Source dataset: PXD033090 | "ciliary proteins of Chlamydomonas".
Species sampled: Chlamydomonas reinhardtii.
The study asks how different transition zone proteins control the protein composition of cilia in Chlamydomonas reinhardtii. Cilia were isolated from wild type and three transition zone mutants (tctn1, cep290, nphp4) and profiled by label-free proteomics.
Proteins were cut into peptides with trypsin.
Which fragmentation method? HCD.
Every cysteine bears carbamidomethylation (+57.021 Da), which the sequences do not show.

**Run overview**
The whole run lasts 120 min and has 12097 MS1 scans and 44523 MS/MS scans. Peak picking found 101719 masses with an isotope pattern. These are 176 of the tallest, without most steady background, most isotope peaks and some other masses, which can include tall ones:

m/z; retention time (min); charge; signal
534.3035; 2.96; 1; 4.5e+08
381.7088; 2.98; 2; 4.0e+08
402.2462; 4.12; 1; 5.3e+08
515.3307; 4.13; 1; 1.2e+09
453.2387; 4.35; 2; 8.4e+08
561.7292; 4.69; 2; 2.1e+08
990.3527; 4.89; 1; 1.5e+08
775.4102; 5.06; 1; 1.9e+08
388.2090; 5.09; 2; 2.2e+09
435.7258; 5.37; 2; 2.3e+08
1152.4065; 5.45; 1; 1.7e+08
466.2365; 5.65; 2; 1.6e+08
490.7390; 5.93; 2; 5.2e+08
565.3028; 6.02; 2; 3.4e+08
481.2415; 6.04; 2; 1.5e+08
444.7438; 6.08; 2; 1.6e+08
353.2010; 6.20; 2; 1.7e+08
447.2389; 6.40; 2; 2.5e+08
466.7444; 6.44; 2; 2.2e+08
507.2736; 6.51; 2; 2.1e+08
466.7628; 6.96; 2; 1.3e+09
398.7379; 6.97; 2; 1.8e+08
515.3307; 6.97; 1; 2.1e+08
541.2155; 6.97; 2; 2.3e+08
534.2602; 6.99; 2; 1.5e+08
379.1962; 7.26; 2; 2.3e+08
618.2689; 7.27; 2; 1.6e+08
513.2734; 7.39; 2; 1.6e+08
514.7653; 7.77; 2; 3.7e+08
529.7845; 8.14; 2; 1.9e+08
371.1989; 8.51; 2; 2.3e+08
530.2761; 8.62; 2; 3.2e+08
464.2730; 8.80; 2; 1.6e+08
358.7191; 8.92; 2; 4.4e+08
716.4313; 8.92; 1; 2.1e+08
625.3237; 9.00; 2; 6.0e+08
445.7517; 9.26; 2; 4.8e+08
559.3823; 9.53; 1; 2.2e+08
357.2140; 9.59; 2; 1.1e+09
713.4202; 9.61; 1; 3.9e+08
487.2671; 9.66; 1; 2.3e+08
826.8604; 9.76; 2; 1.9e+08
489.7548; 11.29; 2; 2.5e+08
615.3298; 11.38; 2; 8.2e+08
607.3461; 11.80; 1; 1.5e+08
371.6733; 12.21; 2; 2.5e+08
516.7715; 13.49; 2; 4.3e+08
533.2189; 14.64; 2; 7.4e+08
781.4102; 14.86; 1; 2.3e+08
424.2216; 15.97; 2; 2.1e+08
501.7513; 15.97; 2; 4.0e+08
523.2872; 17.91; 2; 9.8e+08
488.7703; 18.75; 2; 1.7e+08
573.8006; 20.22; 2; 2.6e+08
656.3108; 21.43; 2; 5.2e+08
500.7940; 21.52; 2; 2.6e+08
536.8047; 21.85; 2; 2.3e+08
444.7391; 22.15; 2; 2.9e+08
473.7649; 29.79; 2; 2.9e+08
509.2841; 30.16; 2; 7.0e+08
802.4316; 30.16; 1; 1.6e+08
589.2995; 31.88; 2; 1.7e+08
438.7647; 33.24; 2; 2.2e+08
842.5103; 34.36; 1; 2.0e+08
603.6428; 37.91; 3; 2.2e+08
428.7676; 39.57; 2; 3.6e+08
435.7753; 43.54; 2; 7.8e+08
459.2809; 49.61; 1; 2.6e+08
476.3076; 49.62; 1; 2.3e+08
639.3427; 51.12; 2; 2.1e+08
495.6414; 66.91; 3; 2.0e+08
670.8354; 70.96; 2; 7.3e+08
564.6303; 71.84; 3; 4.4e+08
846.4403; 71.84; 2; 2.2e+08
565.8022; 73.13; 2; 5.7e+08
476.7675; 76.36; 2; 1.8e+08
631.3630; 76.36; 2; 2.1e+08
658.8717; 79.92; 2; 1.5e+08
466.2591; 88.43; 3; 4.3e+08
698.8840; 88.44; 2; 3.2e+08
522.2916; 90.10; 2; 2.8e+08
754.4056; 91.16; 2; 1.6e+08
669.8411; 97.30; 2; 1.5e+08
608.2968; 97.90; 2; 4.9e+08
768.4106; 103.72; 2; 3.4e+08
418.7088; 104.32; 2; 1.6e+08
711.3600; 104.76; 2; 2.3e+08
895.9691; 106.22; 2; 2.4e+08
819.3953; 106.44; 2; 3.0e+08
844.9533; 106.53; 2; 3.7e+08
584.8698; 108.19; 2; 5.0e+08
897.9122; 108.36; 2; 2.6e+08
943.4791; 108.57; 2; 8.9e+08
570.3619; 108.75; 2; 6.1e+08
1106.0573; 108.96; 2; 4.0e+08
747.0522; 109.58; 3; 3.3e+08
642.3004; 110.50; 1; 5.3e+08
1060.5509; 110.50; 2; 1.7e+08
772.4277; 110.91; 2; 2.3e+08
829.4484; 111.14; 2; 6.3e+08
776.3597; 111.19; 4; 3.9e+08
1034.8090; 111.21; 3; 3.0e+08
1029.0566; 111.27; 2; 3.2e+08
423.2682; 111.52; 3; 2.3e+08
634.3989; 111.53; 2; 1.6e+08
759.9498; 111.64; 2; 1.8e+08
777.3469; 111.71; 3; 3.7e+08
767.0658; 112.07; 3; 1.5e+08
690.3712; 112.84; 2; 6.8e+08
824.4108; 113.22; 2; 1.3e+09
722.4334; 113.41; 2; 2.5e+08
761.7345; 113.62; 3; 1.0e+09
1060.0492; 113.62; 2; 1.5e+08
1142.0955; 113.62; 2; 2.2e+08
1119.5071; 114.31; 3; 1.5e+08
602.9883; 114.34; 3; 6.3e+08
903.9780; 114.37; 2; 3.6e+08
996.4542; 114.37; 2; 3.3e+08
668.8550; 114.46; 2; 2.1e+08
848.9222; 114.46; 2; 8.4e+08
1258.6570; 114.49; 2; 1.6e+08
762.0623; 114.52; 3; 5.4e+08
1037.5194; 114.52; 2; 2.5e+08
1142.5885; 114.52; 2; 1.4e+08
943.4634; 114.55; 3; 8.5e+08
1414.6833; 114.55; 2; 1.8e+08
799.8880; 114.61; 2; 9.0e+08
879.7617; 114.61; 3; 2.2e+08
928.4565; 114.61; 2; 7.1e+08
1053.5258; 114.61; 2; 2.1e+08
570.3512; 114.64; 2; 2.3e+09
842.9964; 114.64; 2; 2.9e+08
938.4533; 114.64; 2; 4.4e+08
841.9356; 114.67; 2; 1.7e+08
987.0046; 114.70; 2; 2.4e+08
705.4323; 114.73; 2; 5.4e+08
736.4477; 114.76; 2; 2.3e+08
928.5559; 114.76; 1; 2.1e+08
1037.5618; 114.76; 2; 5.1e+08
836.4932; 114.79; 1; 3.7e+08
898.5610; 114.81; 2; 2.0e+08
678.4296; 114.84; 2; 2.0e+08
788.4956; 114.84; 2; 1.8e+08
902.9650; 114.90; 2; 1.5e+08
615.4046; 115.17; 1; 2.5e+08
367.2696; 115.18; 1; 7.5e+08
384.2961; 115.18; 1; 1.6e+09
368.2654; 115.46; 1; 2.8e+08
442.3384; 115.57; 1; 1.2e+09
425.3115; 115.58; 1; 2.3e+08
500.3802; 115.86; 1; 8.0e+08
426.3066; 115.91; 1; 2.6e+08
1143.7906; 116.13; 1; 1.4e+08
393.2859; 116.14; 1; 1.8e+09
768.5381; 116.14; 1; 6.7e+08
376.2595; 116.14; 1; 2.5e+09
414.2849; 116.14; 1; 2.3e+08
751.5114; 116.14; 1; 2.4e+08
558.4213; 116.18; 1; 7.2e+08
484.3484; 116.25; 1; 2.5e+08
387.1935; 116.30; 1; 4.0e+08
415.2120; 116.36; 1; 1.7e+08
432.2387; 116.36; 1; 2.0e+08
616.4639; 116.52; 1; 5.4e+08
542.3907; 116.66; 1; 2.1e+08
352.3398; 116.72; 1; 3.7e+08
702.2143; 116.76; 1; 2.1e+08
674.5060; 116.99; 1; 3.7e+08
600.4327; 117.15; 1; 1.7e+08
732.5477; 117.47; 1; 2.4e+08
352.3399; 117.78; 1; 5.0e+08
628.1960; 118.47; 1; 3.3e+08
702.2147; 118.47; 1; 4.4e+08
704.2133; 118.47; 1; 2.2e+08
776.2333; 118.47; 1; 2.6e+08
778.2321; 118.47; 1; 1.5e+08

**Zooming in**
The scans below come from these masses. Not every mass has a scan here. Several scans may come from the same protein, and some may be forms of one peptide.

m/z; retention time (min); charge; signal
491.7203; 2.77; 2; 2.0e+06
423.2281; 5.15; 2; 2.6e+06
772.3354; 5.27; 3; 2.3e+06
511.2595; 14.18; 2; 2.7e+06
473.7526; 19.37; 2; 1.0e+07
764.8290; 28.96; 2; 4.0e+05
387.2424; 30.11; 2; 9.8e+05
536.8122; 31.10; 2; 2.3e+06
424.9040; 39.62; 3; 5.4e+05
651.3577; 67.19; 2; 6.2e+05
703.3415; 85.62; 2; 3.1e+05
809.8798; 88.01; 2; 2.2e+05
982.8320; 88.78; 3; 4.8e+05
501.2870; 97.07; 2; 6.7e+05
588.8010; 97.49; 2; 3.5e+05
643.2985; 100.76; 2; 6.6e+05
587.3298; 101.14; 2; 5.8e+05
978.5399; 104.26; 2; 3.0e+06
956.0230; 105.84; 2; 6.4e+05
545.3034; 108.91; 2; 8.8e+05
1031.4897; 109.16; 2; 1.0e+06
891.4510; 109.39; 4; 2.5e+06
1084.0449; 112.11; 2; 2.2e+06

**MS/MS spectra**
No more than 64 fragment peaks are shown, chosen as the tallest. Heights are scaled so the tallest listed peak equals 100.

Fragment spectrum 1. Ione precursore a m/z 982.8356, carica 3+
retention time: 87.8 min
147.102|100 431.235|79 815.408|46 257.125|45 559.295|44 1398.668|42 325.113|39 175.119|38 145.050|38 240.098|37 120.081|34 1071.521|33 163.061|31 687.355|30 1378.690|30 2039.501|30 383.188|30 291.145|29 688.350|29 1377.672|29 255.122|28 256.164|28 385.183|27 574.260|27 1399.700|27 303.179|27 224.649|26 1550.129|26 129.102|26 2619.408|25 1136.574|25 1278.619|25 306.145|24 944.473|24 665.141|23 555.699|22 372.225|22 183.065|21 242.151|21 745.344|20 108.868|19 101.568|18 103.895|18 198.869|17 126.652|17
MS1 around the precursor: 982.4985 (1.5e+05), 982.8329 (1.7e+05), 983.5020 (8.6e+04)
Sequence: AALASAMGAHPSAAAVLQQQQQQQQQQR picked at isotope +1
Probability correct: 0.90
Source protein: Kinesin motor domain-containing protein (CHLRE_19g750197v5, A0A2K3CNE1)
Peak assignments:
175.119	y1
242.151	int. AAV
256.164	b3
303.179	y2
385.183	int. QQQ
431.235	y3
559.295	y4
687.355	y5
815.408	y6
1071.521	y8
1136.574	b13
1278.619	b15
1377.672	b16

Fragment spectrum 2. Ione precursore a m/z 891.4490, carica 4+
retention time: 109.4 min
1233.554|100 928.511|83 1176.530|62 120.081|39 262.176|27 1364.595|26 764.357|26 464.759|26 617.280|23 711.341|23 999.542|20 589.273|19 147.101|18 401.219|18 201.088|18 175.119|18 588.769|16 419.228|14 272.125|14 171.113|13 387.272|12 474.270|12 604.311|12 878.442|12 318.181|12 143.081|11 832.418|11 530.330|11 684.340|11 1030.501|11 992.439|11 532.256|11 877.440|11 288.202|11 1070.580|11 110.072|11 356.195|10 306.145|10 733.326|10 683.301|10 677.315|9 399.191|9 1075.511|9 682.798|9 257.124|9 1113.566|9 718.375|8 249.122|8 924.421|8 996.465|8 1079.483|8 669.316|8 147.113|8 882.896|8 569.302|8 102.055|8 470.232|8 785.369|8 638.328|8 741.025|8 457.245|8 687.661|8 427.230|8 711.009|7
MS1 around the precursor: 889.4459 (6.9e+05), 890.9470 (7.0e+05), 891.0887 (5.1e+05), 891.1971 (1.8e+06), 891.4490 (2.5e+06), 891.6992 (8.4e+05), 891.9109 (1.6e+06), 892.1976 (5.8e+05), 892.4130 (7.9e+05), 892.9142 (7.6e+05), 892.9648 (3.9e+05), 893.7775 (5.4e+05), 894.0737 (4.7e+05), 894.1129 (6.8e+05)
Sequence: VGGAPDALRNSIN[Deamidated]ASSASSSSFSQQHQHLLEPLR
Probability correct: 0.15
Other candidates: VGGAPDALRN[Deamidated]SINASSASSSSFSQQHQHLLEPLR (confidence 0.15); another sequence or form (confidence 0.70)
Source protein: Kinesin motor domain-containing protein (CHLRE_19g750197v5, A0A2K3CNE1), if the peptide is right
Peak assignments, assuming the first:
102.055	imm E
110.072	imm H
120.081	imm F
175.119	y1
288.202	y2
419.228	b9²⁺
1030.501	b22-H2O²⁺
1113.566	y20²⁺

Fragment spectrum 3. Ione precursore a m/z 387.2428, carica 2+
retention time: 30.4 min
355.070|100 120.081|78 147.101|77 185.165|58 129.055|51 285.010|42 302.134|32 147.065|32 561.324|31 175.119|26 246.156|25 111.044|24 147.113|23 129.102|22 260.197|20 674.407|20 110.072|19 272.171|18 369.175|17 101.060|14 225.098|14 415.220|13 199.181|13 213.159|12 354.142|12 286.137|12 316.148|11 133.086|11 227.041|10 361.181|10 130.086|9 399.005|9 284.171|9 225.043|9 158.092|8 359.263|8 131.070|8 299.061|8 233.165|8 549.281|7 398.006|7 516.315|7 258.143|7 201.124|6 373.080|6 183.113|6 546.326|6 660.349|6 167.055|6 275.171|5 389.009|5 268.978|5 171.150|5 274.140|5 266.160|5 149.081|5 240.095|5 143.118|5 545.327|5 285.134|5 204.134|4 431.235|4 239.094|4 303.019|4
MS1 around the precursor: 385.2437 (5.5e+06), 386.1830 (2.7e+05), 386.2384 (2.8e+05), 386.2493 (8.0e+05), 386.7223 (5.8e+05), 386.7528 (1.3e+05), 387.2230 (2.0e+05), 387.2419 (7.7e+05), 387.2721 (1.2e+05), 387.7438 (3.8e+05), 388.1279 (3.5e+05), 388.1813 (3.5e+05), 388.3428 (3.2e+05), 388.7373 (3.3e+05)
Sequence: VLSDVIK
Probability correct: 0.95
Source protein: Protein kinase domain-containing protein (CHLRE_08g384900v5, A0A2K3DIA9)
Peak assignments:
129.102	y1-H2O
130.086	y1-NH3
147.113	y1
185.165	a2
213.159	b2
260.197	y2
359.263	y3
415.220	b4
561.324	y5
674.407	y6

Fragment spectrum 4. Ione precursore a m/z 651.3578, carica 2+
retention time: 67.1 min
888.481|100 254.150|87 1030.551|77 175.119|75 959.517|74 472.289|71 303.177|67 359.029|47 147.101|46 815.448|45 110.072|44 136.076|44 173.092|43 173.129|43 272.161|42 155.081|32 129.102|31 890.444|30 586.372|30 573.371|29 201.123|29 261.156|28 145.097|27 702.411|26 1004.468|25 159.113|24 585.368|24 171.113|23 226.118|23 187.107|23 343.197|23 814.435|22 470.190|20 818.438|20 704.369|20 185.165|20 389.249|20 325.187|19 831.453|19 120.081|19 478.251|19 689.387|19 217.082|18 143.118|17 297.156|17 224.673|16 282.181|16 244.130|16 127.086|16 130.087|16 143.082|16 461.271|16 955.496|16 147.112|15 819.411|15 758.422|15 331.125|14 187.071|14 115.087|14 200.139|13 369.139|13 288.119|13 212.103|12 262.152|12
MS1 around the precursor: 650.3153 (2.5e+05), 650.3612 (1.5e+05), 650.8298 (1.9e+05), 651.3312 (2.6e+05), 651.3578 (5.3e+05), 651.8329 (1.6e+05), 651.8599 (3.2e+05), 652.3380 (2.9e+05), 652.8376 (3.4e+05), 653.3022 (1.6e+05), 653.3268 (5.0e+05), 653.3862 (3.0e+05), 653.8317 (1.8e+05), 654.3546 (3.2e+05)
Sequence: ATVAAGEEALTIR
Probability correct: 0.99
Source protein: Autolysin (P31178)
Peak assignments:
145.097	a2
155.081	b2-H2O
173.092	b2
175.119	y1
254.150	b3-H2O
272.161	b3
325.187	b4-H2O
343.197	b4
389.249	y3
573.371	y5
702.411	y6
814.435	y7-NH3
831.453	y7
888.481	y8
959.517	y9
1030.551	y10

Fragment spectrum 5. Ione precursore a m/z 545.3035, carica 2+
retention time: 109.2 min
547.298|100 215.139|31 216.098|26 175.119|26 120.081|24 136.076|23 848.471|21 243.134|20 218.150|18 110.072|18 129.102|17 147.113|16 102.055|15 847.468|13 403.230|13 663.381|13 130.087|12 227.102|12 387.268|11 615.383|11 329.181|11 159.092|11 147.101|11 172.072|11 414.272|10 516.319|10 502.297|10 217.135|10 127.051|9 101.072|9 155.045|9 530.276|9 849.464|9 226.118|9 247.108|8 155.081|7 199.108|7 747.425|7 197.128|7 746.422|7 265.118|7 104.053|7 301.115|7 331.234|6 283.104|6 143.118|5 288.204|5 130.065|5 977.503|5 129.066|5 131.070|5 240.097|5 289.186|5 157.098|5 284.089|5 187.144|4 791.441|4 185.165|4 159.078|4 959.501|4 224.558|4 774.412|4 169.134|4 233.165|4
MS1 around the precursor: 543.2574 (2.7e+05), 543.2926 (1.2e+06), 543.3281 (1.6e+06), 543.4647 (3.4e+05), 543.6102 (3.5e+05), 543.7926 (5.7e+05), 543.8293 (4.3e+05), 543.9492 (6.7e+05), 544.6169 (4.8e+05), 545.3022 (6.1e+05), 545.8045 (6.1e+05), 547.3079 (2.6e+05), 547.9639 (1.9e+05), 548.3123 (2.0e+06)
Sequence: LETMLDVIR
Probability correct: 0.99
Source protein: Kinesin motor domain-containing protein (CHLRE_19g750197v5, A0A2K3CNE1)
Peak assignments:
102.055	imm E
104.053	imm M
175.119	y1
215.139	a2
243.134	b2
288.204	y2
387.268	y3
502.297	y4
615.383	y5
746.422	y6
847.468	y7

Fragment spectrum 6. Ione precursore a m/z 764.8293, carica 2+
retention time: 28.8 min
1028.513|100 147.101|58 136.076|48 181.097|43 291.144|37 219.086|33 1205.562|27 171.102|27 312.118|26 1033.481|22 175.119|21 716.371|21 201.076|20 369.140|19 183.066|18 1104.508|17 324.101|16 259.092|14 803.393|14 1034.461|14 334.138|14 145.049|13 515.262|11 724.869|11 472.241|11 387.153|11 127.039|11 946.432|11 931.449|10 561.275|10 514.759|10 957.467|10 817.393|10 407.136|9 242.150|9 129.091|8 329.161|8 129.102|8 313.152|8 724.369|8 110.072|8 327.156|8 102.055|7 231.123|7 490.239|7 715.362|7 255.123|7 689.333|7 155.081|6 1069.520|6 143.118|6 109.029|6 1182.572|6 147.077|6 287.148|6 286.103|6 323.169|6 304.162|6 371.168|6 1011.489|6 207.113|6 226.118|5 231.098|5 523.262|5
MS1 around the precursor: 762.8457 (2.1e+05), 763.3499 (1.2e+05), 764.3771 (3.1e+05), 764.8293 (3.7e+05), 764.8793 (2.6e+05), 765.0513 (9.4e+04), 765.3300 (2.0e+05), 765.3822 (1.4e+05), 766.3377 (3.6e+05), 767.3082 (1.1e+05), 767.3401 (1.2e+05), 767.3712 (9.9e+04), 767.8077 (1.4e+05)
Sequence: YCTASEQQAWER
Probability correct: 0.99
Source protein: Autolysin (P31178)
Peak assignments:
102.055	imm E
136.076	imm Y
175.119	y1
304.162	y2
324.101	b2
407.136	b3-H2O
490.239	y3
561.275	y4
689.333	y5
817.393	y6
946.432	y7
1033.481	y8
1104.508	y9
1205.562	y10

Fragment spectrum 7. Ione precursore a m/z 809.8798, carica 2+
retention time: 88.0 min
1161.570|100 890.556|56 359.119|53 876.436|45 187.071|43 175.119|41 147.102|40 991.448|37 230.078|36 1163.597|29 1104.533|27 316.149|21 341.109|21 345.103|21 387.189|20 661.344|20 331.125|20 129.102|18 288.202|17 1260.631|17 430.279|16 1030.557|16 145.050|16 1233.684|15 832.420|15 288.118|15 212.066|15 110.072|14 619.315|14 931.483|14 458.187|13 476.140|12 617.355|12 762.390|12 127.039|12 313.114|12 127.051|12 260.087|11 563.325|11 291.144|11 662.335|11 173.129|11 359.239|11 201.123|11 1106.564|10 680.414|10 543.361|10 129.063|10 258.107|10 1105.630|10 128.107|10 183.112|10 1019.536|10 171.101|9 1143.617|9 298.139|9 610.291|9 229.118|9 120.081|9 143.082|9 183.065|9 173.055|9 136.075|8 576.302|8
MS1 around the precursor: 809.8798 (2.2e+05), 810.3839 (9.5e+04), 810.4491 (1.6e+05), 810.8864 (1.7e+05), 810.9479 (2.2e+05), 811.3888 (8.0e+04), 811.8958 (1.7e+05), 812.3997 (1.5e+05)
Sequence: N[Deamidated]GGEVGLDNTCNVLR
Probability correct: 0.98
Source protein: Uncharacterized protein (CHLRE_17g732150v5, A8JFD9)
Peak assignments:
173.055	b2
175.119	y1
212.066	b3-H2O
230.078	b3
288.202	y2
331.125	a4
341.109	b4-H2O
359.119	b4
458.187	b5
661.344	y5
762.390	y6
876.436	y7
1104.533	y9
1161.570	y10
1260.631	y11

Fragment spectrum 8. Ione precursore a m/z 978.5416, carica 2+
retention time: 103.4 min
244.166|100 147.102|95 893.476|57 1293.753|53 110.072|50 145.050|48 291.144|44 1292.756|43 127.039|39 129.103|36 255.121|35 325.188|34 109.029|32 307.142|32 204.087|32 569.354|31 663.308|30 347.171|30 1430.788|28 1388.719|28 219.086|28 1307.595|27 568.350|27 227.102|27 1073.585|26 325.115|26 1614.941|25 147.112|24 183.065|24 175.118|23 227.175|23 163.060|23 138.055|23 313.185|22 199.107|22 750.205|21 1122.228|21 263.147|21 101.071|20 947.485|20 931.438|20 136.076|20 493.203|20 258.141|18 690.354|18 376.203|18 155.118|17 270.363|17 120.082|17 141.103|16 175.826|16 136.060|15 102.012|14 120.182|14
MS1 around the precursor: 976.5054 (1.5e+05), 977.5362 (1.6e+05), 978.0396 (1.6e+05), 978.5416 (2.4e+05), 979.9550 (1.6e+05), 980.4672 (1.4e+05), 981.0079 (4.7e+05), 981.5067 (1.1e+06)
Sequence: no peptide assigned

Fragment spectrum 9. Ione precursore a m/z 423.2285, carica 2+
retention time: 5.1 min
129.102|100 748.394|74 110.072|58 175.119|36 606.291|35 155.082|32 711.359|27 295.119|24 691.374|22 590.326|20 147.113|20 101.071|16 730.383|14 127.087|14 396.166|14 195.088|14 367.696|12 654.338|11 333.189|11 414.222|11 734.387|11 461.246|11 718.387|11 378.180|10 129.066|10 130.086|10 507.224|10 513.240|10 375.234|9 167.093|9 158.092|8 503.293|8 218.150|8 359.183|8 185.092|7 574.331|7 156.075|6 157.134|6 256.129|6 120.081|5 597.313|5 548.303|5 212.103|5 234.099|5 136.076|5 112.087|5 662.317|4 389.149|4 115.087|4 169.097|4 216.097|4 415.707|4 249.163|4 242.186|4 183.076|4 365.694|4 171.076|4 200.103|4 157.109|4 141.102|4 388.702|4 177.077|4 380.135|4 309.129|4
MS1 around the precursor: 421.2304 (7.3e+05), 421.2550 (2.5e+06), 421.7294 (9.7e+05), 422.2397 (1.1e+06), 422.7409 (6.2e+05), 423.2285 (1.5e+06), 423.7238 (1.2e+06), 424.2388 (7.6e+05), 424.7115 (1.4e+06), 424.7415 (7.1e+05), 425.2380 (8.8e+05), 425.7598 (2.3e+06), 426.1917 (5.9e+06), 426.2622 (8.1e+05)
Sequence: PGTSQSLR
Probability correct: 0.99
Source protein: Uncharacterized protein (CHLRE_17g732150v5, A8JFD9)
Peak assignments:
101.071	imm Q
112.087	imm R-NH3
127.087	a2
155.082	b2
157.109	y1-H2O
158.092	y1-NH3
175.119	y1
256.129	b3
365.694	y7-H2O²⁺
375.234	y3
414.222	precursor-H2O²⁺
503.293	y4
590.326	y5
691.374	y6
730.383	y7-H2O
748.394	y7

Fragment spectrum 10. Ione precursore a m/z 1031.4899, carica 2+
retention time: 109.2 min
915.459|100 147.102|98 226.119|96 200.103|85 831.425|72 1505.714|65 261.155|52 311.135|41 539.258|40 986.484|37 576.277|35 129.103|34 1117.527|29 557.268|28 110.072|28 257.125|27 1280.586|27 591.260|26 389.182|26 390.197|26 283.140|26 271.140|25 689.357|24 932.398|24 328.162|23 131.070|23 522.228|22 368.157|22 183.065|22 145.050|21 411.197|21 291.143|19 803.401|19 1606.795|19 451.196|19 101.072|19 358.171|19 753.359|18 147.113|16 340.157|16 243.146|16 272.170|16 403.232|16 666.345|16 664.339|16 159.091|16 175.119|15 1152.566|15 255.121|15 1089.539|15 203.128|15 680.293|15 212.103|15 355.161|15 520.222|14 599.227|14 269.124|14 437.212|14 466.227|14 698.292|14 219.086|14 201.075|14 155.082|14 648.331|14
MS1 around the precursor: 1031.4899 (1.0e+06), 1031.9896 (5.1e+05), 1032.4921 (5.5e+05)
Sequence: AQAGAGTPQYMAPELWENK
Probability correct: 0.99
Source protein: Protein kinase domain-containing protein (CHLRE_08g384900v5, A0A2K3DIA9)
Peak assignments:
101.072	imm Q
129.103	y1-H2O
147.113	y1
159.091	imm W
200.103	b2
226.119	int. PQ
243.146	a3
257.125	int. QAG
261.155	y2
271.140	b3
311.135	b4-NH3
328.162	b4
389.182	int. PQY
390.197	y3
520.222	int. PQYM
539.258	b7-H2O
557.268	b7
576.277	y4
591.260	int. PQYMA
689.357	y5
753.359	y12²⁺
915.459	y7
986.484	y8
1117.527	y9
1280.586	y10
1505.714	y12

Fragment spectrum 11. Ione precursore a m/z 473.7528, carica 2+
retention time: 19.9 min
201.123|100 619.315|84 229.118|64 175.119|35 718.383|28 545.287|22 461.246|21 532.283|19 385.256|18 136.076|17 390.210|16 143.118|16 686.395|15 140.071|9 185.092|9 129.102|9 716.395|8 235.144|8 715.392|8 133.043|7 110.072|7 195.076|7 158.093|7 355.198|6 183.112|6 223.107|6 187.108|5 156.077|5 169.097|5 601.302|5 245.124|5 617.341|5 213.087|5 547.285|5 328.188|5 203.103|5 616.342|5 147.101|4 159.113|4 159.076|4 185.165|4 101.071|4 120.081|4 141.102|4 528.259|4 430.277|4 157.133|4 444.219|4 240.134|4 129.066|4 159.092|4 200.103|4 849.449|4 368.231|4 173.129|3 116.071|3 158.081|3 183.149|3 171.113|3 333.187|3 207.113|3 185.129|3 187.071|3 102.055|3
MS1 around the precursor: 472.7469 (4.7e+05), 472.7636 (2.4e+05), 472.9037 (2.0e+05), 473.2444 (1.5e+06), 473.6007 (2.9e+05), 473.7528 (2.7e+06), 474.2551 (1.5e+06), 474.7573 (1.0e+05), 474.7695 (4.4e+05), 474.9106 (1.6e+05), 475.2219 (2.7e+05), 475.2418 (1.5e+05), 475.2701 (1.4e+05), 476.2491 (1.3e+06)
Sequence: TELAAAQSR
Probability correct: 0.99
Source protein: Uncharacterized protein (CHLRE_02g104126v5, A0A2K3E2J0)
Peak assignments:
101.071	imm Q
102.055	imm E
158.093	y1-NH3
175.119	y1
203.103	a2
213.087	b2-H2O
245.124	y2-NH3
390.210	y3
444.219	y4-NH3
461.246	y4
532.283	y5

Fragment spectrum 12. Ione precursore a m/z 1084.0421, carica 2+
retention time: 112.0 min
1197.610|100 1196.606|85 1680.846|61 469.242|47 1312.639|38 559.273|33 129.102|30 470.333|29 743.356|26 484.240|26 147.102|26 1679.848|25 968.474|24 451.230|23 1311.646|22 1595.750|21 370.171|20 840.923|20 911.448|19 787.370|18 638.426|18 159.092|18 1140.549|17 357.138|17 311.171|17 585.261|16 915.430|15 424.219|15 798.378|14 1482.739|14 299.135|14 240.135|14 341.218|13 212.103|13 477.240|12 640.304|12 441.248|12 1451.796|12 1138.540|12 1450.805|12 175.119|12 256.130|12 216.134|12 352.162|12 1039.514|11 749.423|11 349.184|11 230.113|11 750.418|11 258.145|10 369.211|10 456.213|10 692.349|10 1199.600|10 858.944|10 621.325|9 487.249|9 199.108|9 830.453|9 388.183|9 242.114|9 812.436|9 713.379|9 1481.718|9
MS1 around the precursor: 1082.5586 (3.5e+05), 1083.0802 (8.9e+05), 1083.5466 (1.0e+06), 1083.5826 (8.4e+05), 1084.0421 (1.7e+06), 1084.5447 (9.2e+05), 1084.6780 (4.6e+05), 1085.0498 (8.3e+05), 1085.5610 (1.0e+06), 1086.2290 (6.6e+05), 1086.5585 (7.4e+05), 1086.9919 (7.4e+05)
Sequence: unidentified

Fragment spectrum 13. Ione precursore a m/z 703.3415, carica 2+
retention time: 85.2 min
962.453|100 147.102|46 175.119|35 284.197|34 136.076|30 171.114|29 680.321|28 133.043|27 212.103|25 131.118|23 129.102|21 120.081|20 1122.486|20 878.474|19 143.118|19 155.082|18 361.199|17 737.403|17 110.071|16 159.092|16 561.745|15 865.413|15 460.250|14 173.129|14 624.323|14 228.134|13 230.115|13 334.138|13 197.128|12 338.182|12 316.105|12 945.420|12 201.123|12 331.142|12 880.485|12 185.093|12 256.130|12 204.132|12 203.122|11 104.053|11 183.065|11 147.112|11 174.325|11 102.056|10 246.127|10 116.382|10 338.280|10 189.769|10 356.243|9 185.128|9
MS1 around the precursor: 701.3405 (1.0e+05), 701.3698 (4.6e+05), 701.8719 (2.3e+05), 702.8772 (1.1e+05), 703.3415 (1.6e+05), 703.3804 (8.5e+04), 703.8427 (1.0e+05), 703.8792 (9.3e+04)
Sequence: GLLCPNAPNMYR
Probability correct: 0.99
Source protein: Autolysin (P31178)
Peak assignments:
104.053	imm M
133.043	imm C(cam)
136.076	imm Y
143.118	a2
171.114	b2
175.119	y1
284.197	b3
338.182	y2
561.745	y9²⁺
680.321	y5
945.420	y8-NH3
962.453	y8
1122.486	y9

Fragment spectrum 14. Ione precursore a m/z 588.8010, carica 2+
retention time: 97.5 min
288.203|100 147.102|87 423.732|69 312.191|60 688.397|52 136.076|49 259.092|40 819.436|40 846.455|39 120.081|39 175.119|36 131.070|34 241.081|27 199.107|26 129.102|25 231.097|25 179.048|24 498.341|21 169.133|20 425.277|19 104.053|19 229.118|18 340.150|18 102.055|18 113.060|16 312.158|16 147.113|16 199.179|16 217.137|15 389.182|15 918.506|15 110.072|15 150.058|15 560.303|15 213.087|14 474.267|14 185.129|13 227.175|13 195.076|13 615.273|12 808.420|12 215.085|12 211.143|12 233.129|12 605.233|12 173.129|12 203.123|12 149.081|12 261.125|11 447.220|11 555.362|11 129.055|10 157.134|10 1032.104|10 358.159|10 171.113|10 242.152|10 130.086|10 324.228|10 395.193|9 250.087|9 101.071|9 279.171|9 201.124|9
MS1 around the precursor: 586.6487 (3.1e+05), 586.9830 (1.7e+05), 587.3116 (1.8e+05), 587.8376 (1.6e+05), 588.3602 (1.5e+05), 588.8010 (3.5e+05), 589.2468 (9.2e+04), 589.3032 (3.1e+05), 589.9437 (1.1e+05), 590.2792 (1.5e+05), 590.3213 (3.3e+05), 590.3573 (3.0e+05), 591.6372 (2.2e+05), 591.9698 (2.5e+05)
Sequence: EEVMTLADLR
Probability correct: 0.99
Source protein: Protein kinase domain-containing protein (CHLRE_08g384900v5, A0A2K3DIA9)
Peak assignments:
102.055	a1
104.053	imm M
175.119	y1
231.097	a2
241.081	b2-H2O
259.092	b2
288.203	y2
340.150	b3-H2O
358.159	b3
474.267	y4
688.397	y6
819.436	y7
918.506	y8

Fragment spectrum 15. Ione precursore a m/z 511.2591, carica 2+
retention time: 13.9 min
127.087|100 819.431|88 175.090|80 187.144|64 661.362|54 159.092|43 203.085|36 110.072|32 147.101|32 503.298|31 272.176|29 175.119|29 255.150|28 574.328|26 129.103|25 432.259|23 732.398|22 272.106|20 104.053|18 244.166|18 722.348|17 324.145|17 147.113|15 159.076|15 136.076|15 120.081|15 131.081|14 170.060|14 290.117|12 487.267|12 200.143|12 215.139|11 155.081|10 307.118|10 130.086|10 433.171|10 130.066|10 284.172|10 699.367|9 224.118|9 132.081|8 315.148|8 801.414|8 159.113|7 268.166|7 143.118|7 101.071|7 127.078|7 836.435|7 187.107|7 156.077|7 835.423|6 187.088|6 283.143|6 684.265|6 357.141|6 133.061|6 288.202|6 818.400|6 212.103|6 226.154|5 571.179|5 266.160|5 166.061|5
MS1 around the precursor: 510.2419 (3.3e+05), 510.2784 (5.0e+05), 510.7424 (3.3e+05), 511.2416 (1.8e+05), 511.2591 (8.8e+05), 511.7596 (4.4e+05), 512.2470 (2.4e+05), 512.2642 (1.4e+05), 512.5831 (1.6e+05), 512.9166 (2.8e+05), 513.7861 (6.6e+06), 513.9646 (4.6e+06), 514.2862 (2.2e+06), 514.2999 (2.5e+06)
Sequence: AMSASAAGSLR
Probability correct: 0.99
Source protein: Uncharacterized protein (CHLRE_17g732150v5, A8JFD9)
Peak assignments:
104.053	imm M
175.090	a2
175.119	y1
203.085	b2
272.106	b3-H2O
288.202	y2
290.117	b3
432.259	y4
503.298	y5
574.328	y6
661.362	y7
732.398	y8
801.414	y9-H2O
819.431	y9

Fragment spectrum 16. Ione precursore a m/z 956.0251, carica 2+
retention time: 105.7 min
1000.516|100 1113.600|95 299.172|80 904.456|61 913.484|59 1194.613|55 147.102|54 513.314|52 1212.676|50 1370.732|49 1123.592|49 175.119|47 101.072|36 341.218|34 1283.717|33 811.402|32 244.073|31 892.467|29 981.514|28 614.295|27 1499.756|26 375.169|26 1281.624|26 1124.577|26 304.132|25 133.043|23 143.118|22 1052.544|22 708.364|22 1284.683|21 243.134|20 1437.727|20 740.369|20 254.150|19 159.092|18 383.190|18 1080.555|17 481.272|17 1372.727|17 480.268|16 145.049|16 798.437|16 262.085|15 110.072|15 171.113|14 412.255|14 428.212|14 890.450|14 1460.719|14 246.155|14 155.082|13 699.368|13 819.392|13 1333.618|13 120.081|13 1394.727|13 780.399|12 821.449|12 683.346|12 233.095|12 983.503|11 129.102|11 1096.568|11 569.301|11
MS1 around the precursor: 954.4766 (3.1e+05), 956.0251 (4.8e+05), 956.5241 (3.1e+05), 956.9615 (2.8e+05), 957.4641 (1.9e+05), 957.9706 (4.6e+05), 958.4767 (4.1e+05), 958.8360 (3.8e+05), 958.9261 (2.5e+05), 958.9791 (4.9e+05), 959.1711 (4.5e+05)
Sequence: LGQLESAVLSGNQTPVAAR
Probability correct: 0.99
Source protein: Kinesin motor domain-containing protein (CHLRE_19g750197v5, A0A2K3CNE1)
Peak assignments:
101.072	imm Q
143.118	a2
171.113	b2
175.119	y1
243.134	int. LE
246.155	y2
299.172	b3
412.255	b4
428.212	int. GQLE
513.314	y5
699.368	b7
798.437	b8
913.484	y9
981.514	b10-NH3
983.503	y10-NH3
1000.516	y10
1096.568	y11-NH3
1113.600	y11
1212.676	y12
1283.717	y13
1370.732	y14
1499.756	y15

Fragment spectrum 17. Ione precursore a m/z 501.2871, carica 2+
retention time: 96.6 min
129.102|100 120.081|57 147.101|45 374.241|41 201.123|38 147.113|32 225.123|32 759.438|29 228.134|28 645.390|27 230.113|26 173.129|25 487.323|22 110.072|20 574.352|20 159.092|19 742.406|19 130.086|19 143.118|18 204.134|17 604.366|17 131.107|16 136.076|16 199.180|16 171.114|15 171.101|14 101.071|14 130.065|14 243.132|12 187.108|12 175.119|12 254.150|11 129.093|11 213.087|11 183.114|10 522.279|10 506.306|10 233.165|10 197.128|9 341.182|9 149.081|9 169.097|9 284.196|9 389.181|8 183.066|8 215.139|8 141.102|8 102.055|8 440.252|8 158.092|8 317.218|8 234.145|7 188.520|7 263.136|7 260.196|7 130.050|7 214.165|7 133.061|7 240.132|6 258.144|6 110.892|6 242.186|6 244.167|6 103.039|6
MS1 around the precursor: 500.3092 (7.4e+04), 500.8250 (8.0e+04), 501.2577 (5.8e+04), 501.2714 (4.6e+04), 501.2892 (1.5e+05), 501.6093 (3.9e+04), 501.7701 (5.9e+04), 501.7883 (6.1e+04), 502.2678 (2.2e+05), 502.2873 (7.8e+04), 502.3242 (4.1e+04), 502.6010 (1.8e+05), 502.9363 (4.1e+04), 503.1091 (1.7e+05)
Sequence: [Acetyl]-SLNASLGGLK
Probability correct: 0.99
Source protein: Protein kinase domain-containing protein (CHLRE_08g384900v5, A0A2K3DIA9)
Peak assignments:
102.055	a1
129.102	y1-H2O
130.050	b1
130.086	y1-NH3
147.113	y1
215.139	a2
225.123	b2-H2O
228.134	int. LGG
240.132	int. SLG-H2O
242.186	y2-H2O
243.132	b2
244.167	y5²⁺
258.144	int. SLG
260.196	y2
317.218	y3
374.241	y4
487.323	y5
574.352	y6
645.390	y7
742.406	y8-NH3
759.438	y8

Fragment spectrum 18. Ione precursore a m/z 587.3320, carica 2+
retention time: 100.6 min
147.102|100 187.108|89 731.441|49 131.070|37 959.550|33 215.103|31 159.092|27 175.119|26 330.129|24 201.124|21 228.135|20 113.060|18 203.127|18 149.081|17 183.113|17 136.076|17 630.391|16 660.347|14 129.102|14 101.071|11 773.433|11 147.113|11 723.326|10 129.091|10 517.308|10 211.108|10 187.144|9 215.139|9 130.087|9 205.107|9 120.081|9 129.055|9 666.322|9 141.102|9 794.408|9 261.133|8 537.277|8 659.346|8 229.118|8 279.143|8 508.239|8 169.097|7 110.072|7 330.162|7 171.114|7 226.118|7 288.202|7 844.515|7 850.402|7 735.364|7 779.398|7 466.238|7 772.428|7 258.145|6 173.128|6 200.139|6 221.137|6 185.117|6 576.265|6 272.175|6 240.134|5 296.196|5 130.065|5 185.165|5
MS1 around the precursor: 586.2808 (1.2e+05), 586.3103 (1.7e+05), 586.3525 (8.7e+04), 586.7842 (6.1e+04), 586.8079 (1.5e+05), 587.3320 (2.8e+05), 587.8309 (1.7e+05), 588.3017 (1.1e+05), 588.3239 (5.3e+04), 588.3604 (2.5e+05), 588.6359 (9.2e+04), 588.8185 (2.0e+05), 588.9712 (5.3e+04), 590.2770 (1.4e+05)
Sequence: DVDITIQTLR
Probability correct: 0.90
Source protein: Uncharacterized protein (CHLRE_17g732150v5, A8JFD9)
Peak assignments:
101.071	imm Q
175.119	y1
187.108	a2
215.103	b2
288.202	y2
330.129	b3
517.308	y4
630.391	y5
731.441	y6
844.515	y7
959.550	y8
Probable second peptide in the scan: TAQHLFSQALEAYQR [z=3] - y3 466.238, y4 537.277, y5 666.322, y6 779.398

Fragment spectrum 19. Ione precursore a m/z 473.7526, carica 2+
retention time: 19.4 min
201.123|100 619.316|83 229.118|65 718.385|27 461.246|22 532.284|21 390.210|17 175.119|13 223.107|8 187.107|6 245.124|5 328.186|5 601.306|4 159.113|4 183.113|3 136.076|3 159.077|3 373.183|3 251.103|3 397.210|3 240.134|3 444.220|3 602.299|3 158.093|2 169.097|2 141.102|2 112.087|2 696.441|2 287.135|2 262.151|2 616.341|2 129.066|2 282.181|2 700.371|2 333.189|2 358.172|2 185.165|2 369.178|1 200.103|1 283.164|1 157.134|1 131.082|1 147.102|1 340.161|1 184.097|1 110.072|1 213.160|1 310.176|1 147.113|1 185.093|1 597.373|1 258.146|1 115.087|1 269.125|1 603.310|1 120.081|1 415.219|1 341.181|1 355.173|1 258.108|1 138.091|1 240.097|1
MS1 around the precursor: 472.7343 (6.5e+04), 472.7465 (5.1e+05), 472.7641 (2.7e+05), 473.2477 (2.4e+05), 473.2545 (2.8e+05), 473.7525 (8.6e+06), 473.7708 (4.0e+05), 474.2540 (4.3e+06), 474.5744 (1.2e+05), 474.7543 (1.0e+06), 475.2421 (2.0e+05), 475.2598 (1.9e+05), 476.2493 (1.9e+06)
Same precursor as scan 11. The peaks in common include scan 11's y1, y3, y4 and y5.
Sequence: TELAAAQSR
Probability correct: 0.99
Source protein: Uncharacterized protein (CHLRE_02g104126v5, A0A2K3E2J0)
Peak assignments:
112.087	imm R-NH3
158.093	y1-NH3
175.119	y1
245.124	y2-NH3
262.151	y2
373.183	y3-NH3
390.210	y3
397.210	b4-H2O
415.219	b4
444.220	y4-NH3
461.246	y4
532.284	y5

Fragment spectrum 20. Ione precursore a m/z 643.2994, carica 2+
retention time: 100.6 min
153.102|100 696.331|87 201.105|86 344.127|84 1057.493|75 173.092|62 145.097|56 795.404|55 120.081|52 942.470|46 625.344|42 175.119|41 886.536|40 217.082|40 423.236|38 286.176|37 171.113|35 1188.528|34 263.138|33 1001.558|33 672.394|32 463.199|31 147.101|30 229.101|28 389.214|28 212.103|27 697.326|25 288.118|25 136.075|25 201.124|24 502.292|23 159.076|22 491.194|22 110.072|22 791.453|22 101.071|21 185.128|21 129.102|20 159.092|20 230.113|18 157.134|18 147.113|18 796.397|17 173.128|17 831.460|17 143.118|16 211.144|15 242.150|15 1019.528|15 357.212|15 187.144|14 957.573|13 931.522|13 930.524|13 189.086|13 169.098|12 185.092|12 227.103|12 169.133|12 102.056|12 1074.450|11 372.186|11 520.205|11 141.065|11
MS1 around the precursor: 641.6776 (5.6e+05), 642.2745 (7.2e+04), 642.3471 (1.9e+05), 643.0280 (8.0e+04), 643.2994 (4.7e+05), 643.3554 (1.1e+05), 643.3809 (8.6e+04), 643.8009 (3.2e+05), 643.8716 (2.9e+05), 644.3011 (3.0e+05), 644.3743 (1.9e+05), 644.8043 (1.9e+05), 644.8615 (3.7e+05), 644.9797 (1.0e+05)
Sequence: PMDFVGTDTFR
Probability correct: 0.99
Source protein: Uncharacterized protein (CHLRE_17g732150v5, A8JFD9)
Peak assignments:
120.081	imm F
175.119	y1
201.105	a2
229.101	b2
344.127	b3
423.236	y3
463.199	a4
491.194	b4
696.331	y6
795.404	y7
942.470	y8
1057.493	y9
1188.528	y10

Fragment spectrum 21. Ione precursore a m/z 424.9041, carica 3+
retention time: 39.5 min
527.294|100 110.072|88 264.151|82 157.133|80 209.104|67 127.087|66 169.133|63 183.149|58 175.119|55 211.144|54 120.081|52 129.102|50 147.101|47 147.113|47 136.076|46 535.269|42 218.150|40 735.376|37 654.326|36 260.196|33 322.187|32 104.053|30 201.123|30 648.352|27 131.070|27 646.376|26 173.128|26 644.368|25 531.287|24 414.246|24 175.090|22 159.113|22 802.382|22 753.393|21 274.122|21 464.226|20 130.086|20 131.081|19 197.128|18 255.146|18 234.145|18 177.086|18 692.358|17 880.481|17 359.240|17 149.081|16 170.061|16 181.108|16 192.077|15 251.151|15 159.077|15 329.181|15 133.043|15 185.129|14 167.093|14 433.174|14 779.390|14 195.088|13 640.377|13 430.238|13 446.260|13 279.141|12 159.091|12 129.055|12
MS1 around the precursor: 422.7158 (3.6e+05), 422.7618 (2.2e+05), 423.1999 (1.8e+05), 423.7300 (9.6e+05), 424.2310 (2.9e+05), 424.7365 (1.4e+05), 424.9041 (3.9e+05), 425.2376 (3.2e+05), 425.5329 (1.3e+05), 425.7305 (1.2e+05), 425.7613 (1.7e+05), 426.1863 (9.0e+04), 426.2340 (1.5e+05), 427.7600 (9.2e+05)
Sequence: AIAHLYSAVEAK
Probability correct: 0.85
Other candidates: another sequence or form (confidence 0.15)
Source protein: Kinesin motor domain-containing protein (CHLRE_19g750197v5, A0A2K3CNE1)
Peak assignments:
110.072	imm H
129.102	y1-H2O
130.086	y1-NH3
136.076	imm Y
147.113	y1
157.133	a2
185.129	b2
201.123	y2-NH3
218.150	y2
322.187	int. IAH
329.181	y3-H2O
446.260	y4
880.481	y8

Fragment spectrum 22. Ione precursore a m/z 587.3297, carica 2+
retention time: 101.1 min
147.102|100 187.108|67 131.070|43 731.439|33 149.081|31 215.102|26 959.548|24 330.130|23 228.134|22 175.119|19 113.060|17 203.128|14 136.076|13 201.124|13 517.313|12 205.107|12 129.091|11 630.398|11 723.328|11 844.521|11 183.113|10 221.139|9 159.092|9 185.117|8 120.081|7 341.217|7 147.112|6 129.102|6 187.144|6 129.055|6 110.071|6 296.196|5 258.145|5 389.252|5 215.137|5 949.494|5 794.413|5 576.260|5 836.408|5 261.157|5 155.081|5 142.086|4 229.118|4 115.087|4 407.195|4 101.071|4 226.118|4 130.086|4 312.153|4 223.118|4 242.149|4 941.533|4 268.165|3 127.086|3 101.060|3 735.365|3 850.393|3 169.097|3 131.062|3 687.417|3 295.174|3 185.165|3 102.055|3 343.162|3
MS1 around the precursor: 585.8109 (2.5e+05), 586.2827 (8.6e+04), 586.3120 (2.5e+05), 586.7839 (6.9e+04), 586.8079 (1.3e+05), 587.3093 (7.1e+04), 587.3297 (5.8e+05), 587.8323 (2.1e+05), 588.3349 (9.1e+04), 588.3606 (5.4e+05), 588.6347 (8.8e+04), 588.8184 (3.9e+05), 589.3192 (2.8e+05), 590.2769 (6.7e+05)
Same precursor as scan 18. Recurring here: scan 18's b2, b3, y1, y4, y5, y6, y7 and y8.
Sequence: DVDITIQTLR
Probability correct: 0.99
Source protein: Uncharacterized protein (CHLRE_17g732150v5, A8JFD9)
Peak assignments:
101.071	imm Q
175.119	y1
187.108	a2
215.102	b2
330.130	b3
389.252	y3
517.313	y4
630.398	y5
731.439	y6
844.521	y7
941.533	y8-H2O
959.548	y8

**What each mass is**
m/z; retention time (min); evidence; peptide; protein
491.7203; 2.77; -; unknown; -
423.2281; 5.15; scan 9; PGTSQSLR; Uncharacterized protein (A8JFD9)
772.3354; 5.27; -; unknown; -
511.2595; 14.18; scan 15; AMSASAAGSLR; Uncharacterized protein (A8JFD9)
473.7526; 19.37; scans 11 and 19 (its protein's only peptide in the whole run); TELAAAQSR; Uncharacterized protein (A0A2K3E2J0) (rests on one peptide)
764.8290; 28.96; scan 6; YCTASEQQAWER; Autolysin (P31178)
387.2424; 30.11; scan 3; VLSDVIK; Protein kinase domain-containing protein (A0A2K3DIA9)
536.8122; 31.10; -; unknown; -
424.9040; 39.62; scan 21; AIAHLYSAVEAK; Kinesin motor domain-containing protein (A0A2K3CNE1)
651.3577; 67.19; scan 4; ATVAAGEEALTIR; Autolysin (P31178)
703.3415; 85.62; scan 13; GLLCPNAPNMYR; Autolysin (P31178)
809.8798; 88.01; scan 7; N[Deamidated]GGEVGLDNTCNVLR; Uncharacterized protein (A8JFD9)
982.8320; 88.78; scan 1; AALASAMGAHPSAAAVLQQQQQQQQQQR picked at isotope +1; Kinesin motor domain-containing protein (A0A2K3CNE1)
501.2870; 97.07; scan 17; [Acetyl]-SLNASLGGLK; Protein kinase domain-containing protein (A0A2K3DIA9)
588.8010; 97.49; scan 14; EEVMTLADLR; Protein kinase domain-containing protein (A0A2K3DIA9)
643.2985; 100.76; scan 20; PMDFVGTDTFR; Uncharacterized protein (A8JFD9)
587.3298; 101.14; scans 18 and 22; DVDITIQTLR; Uncharacterized protein (A8JFD9)
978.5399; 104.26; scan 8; unknown; -
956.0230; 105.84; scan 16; LGQLESAVLSGNQTPVAAR; Kinesin motor domain-containing protein (A0A2K3CNE1)
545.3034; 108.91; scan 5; LETMLDVIR; Kinesin motor domain-containing protein (A0A2K3CNE1)
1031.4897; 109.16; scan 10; AQAGAGTPQYMAPELWENK; Protein kinase domain-containing protein (A0A2K3DIA9)
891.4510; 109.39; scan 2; VGGAPDALRNSIN[Deamidated]ASSASSSSFSQQHQHLLEPLR (only a guess); Kinesin motor domain-containing protein (A0A2K3CNE1), if the peptide is right
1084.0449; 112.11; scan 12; unknown; -

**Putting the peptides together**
- Scans 1, 5, 16 and 21: 4 peptides of Kinesin motor domain-containing protein (CHLRE_19g750197v5, A0A2K3CNE1). These scans cover residues 231-242, 296-304 and 744-790 of its 1154 residues. Scan 2 may belong here too.
- Scans 3, 10, 14 and 17: 4 peptides of Protein kinase domain-containing protein (CHLRE_08g384900v5, A0A2K3DIA9). These scans cover residues 2-11, 92-101, 197-215 and 267-273 of its 300 residues.
- Scans 4, 6 and 13: 3 peptides of Autolysin (P31178). These scans cover residues 102-114, 308-319 and 430-441 of its 638 residues.
- Scans 7, 9, 15, 18, 20 and 22: 5 peptides of Uncharacterized protein (CHLRE_17g732150v5, A8JFD9). These scans cover residues 4-11, 43-53, 61-71, 88-102 and 161-170 of its 203 residues.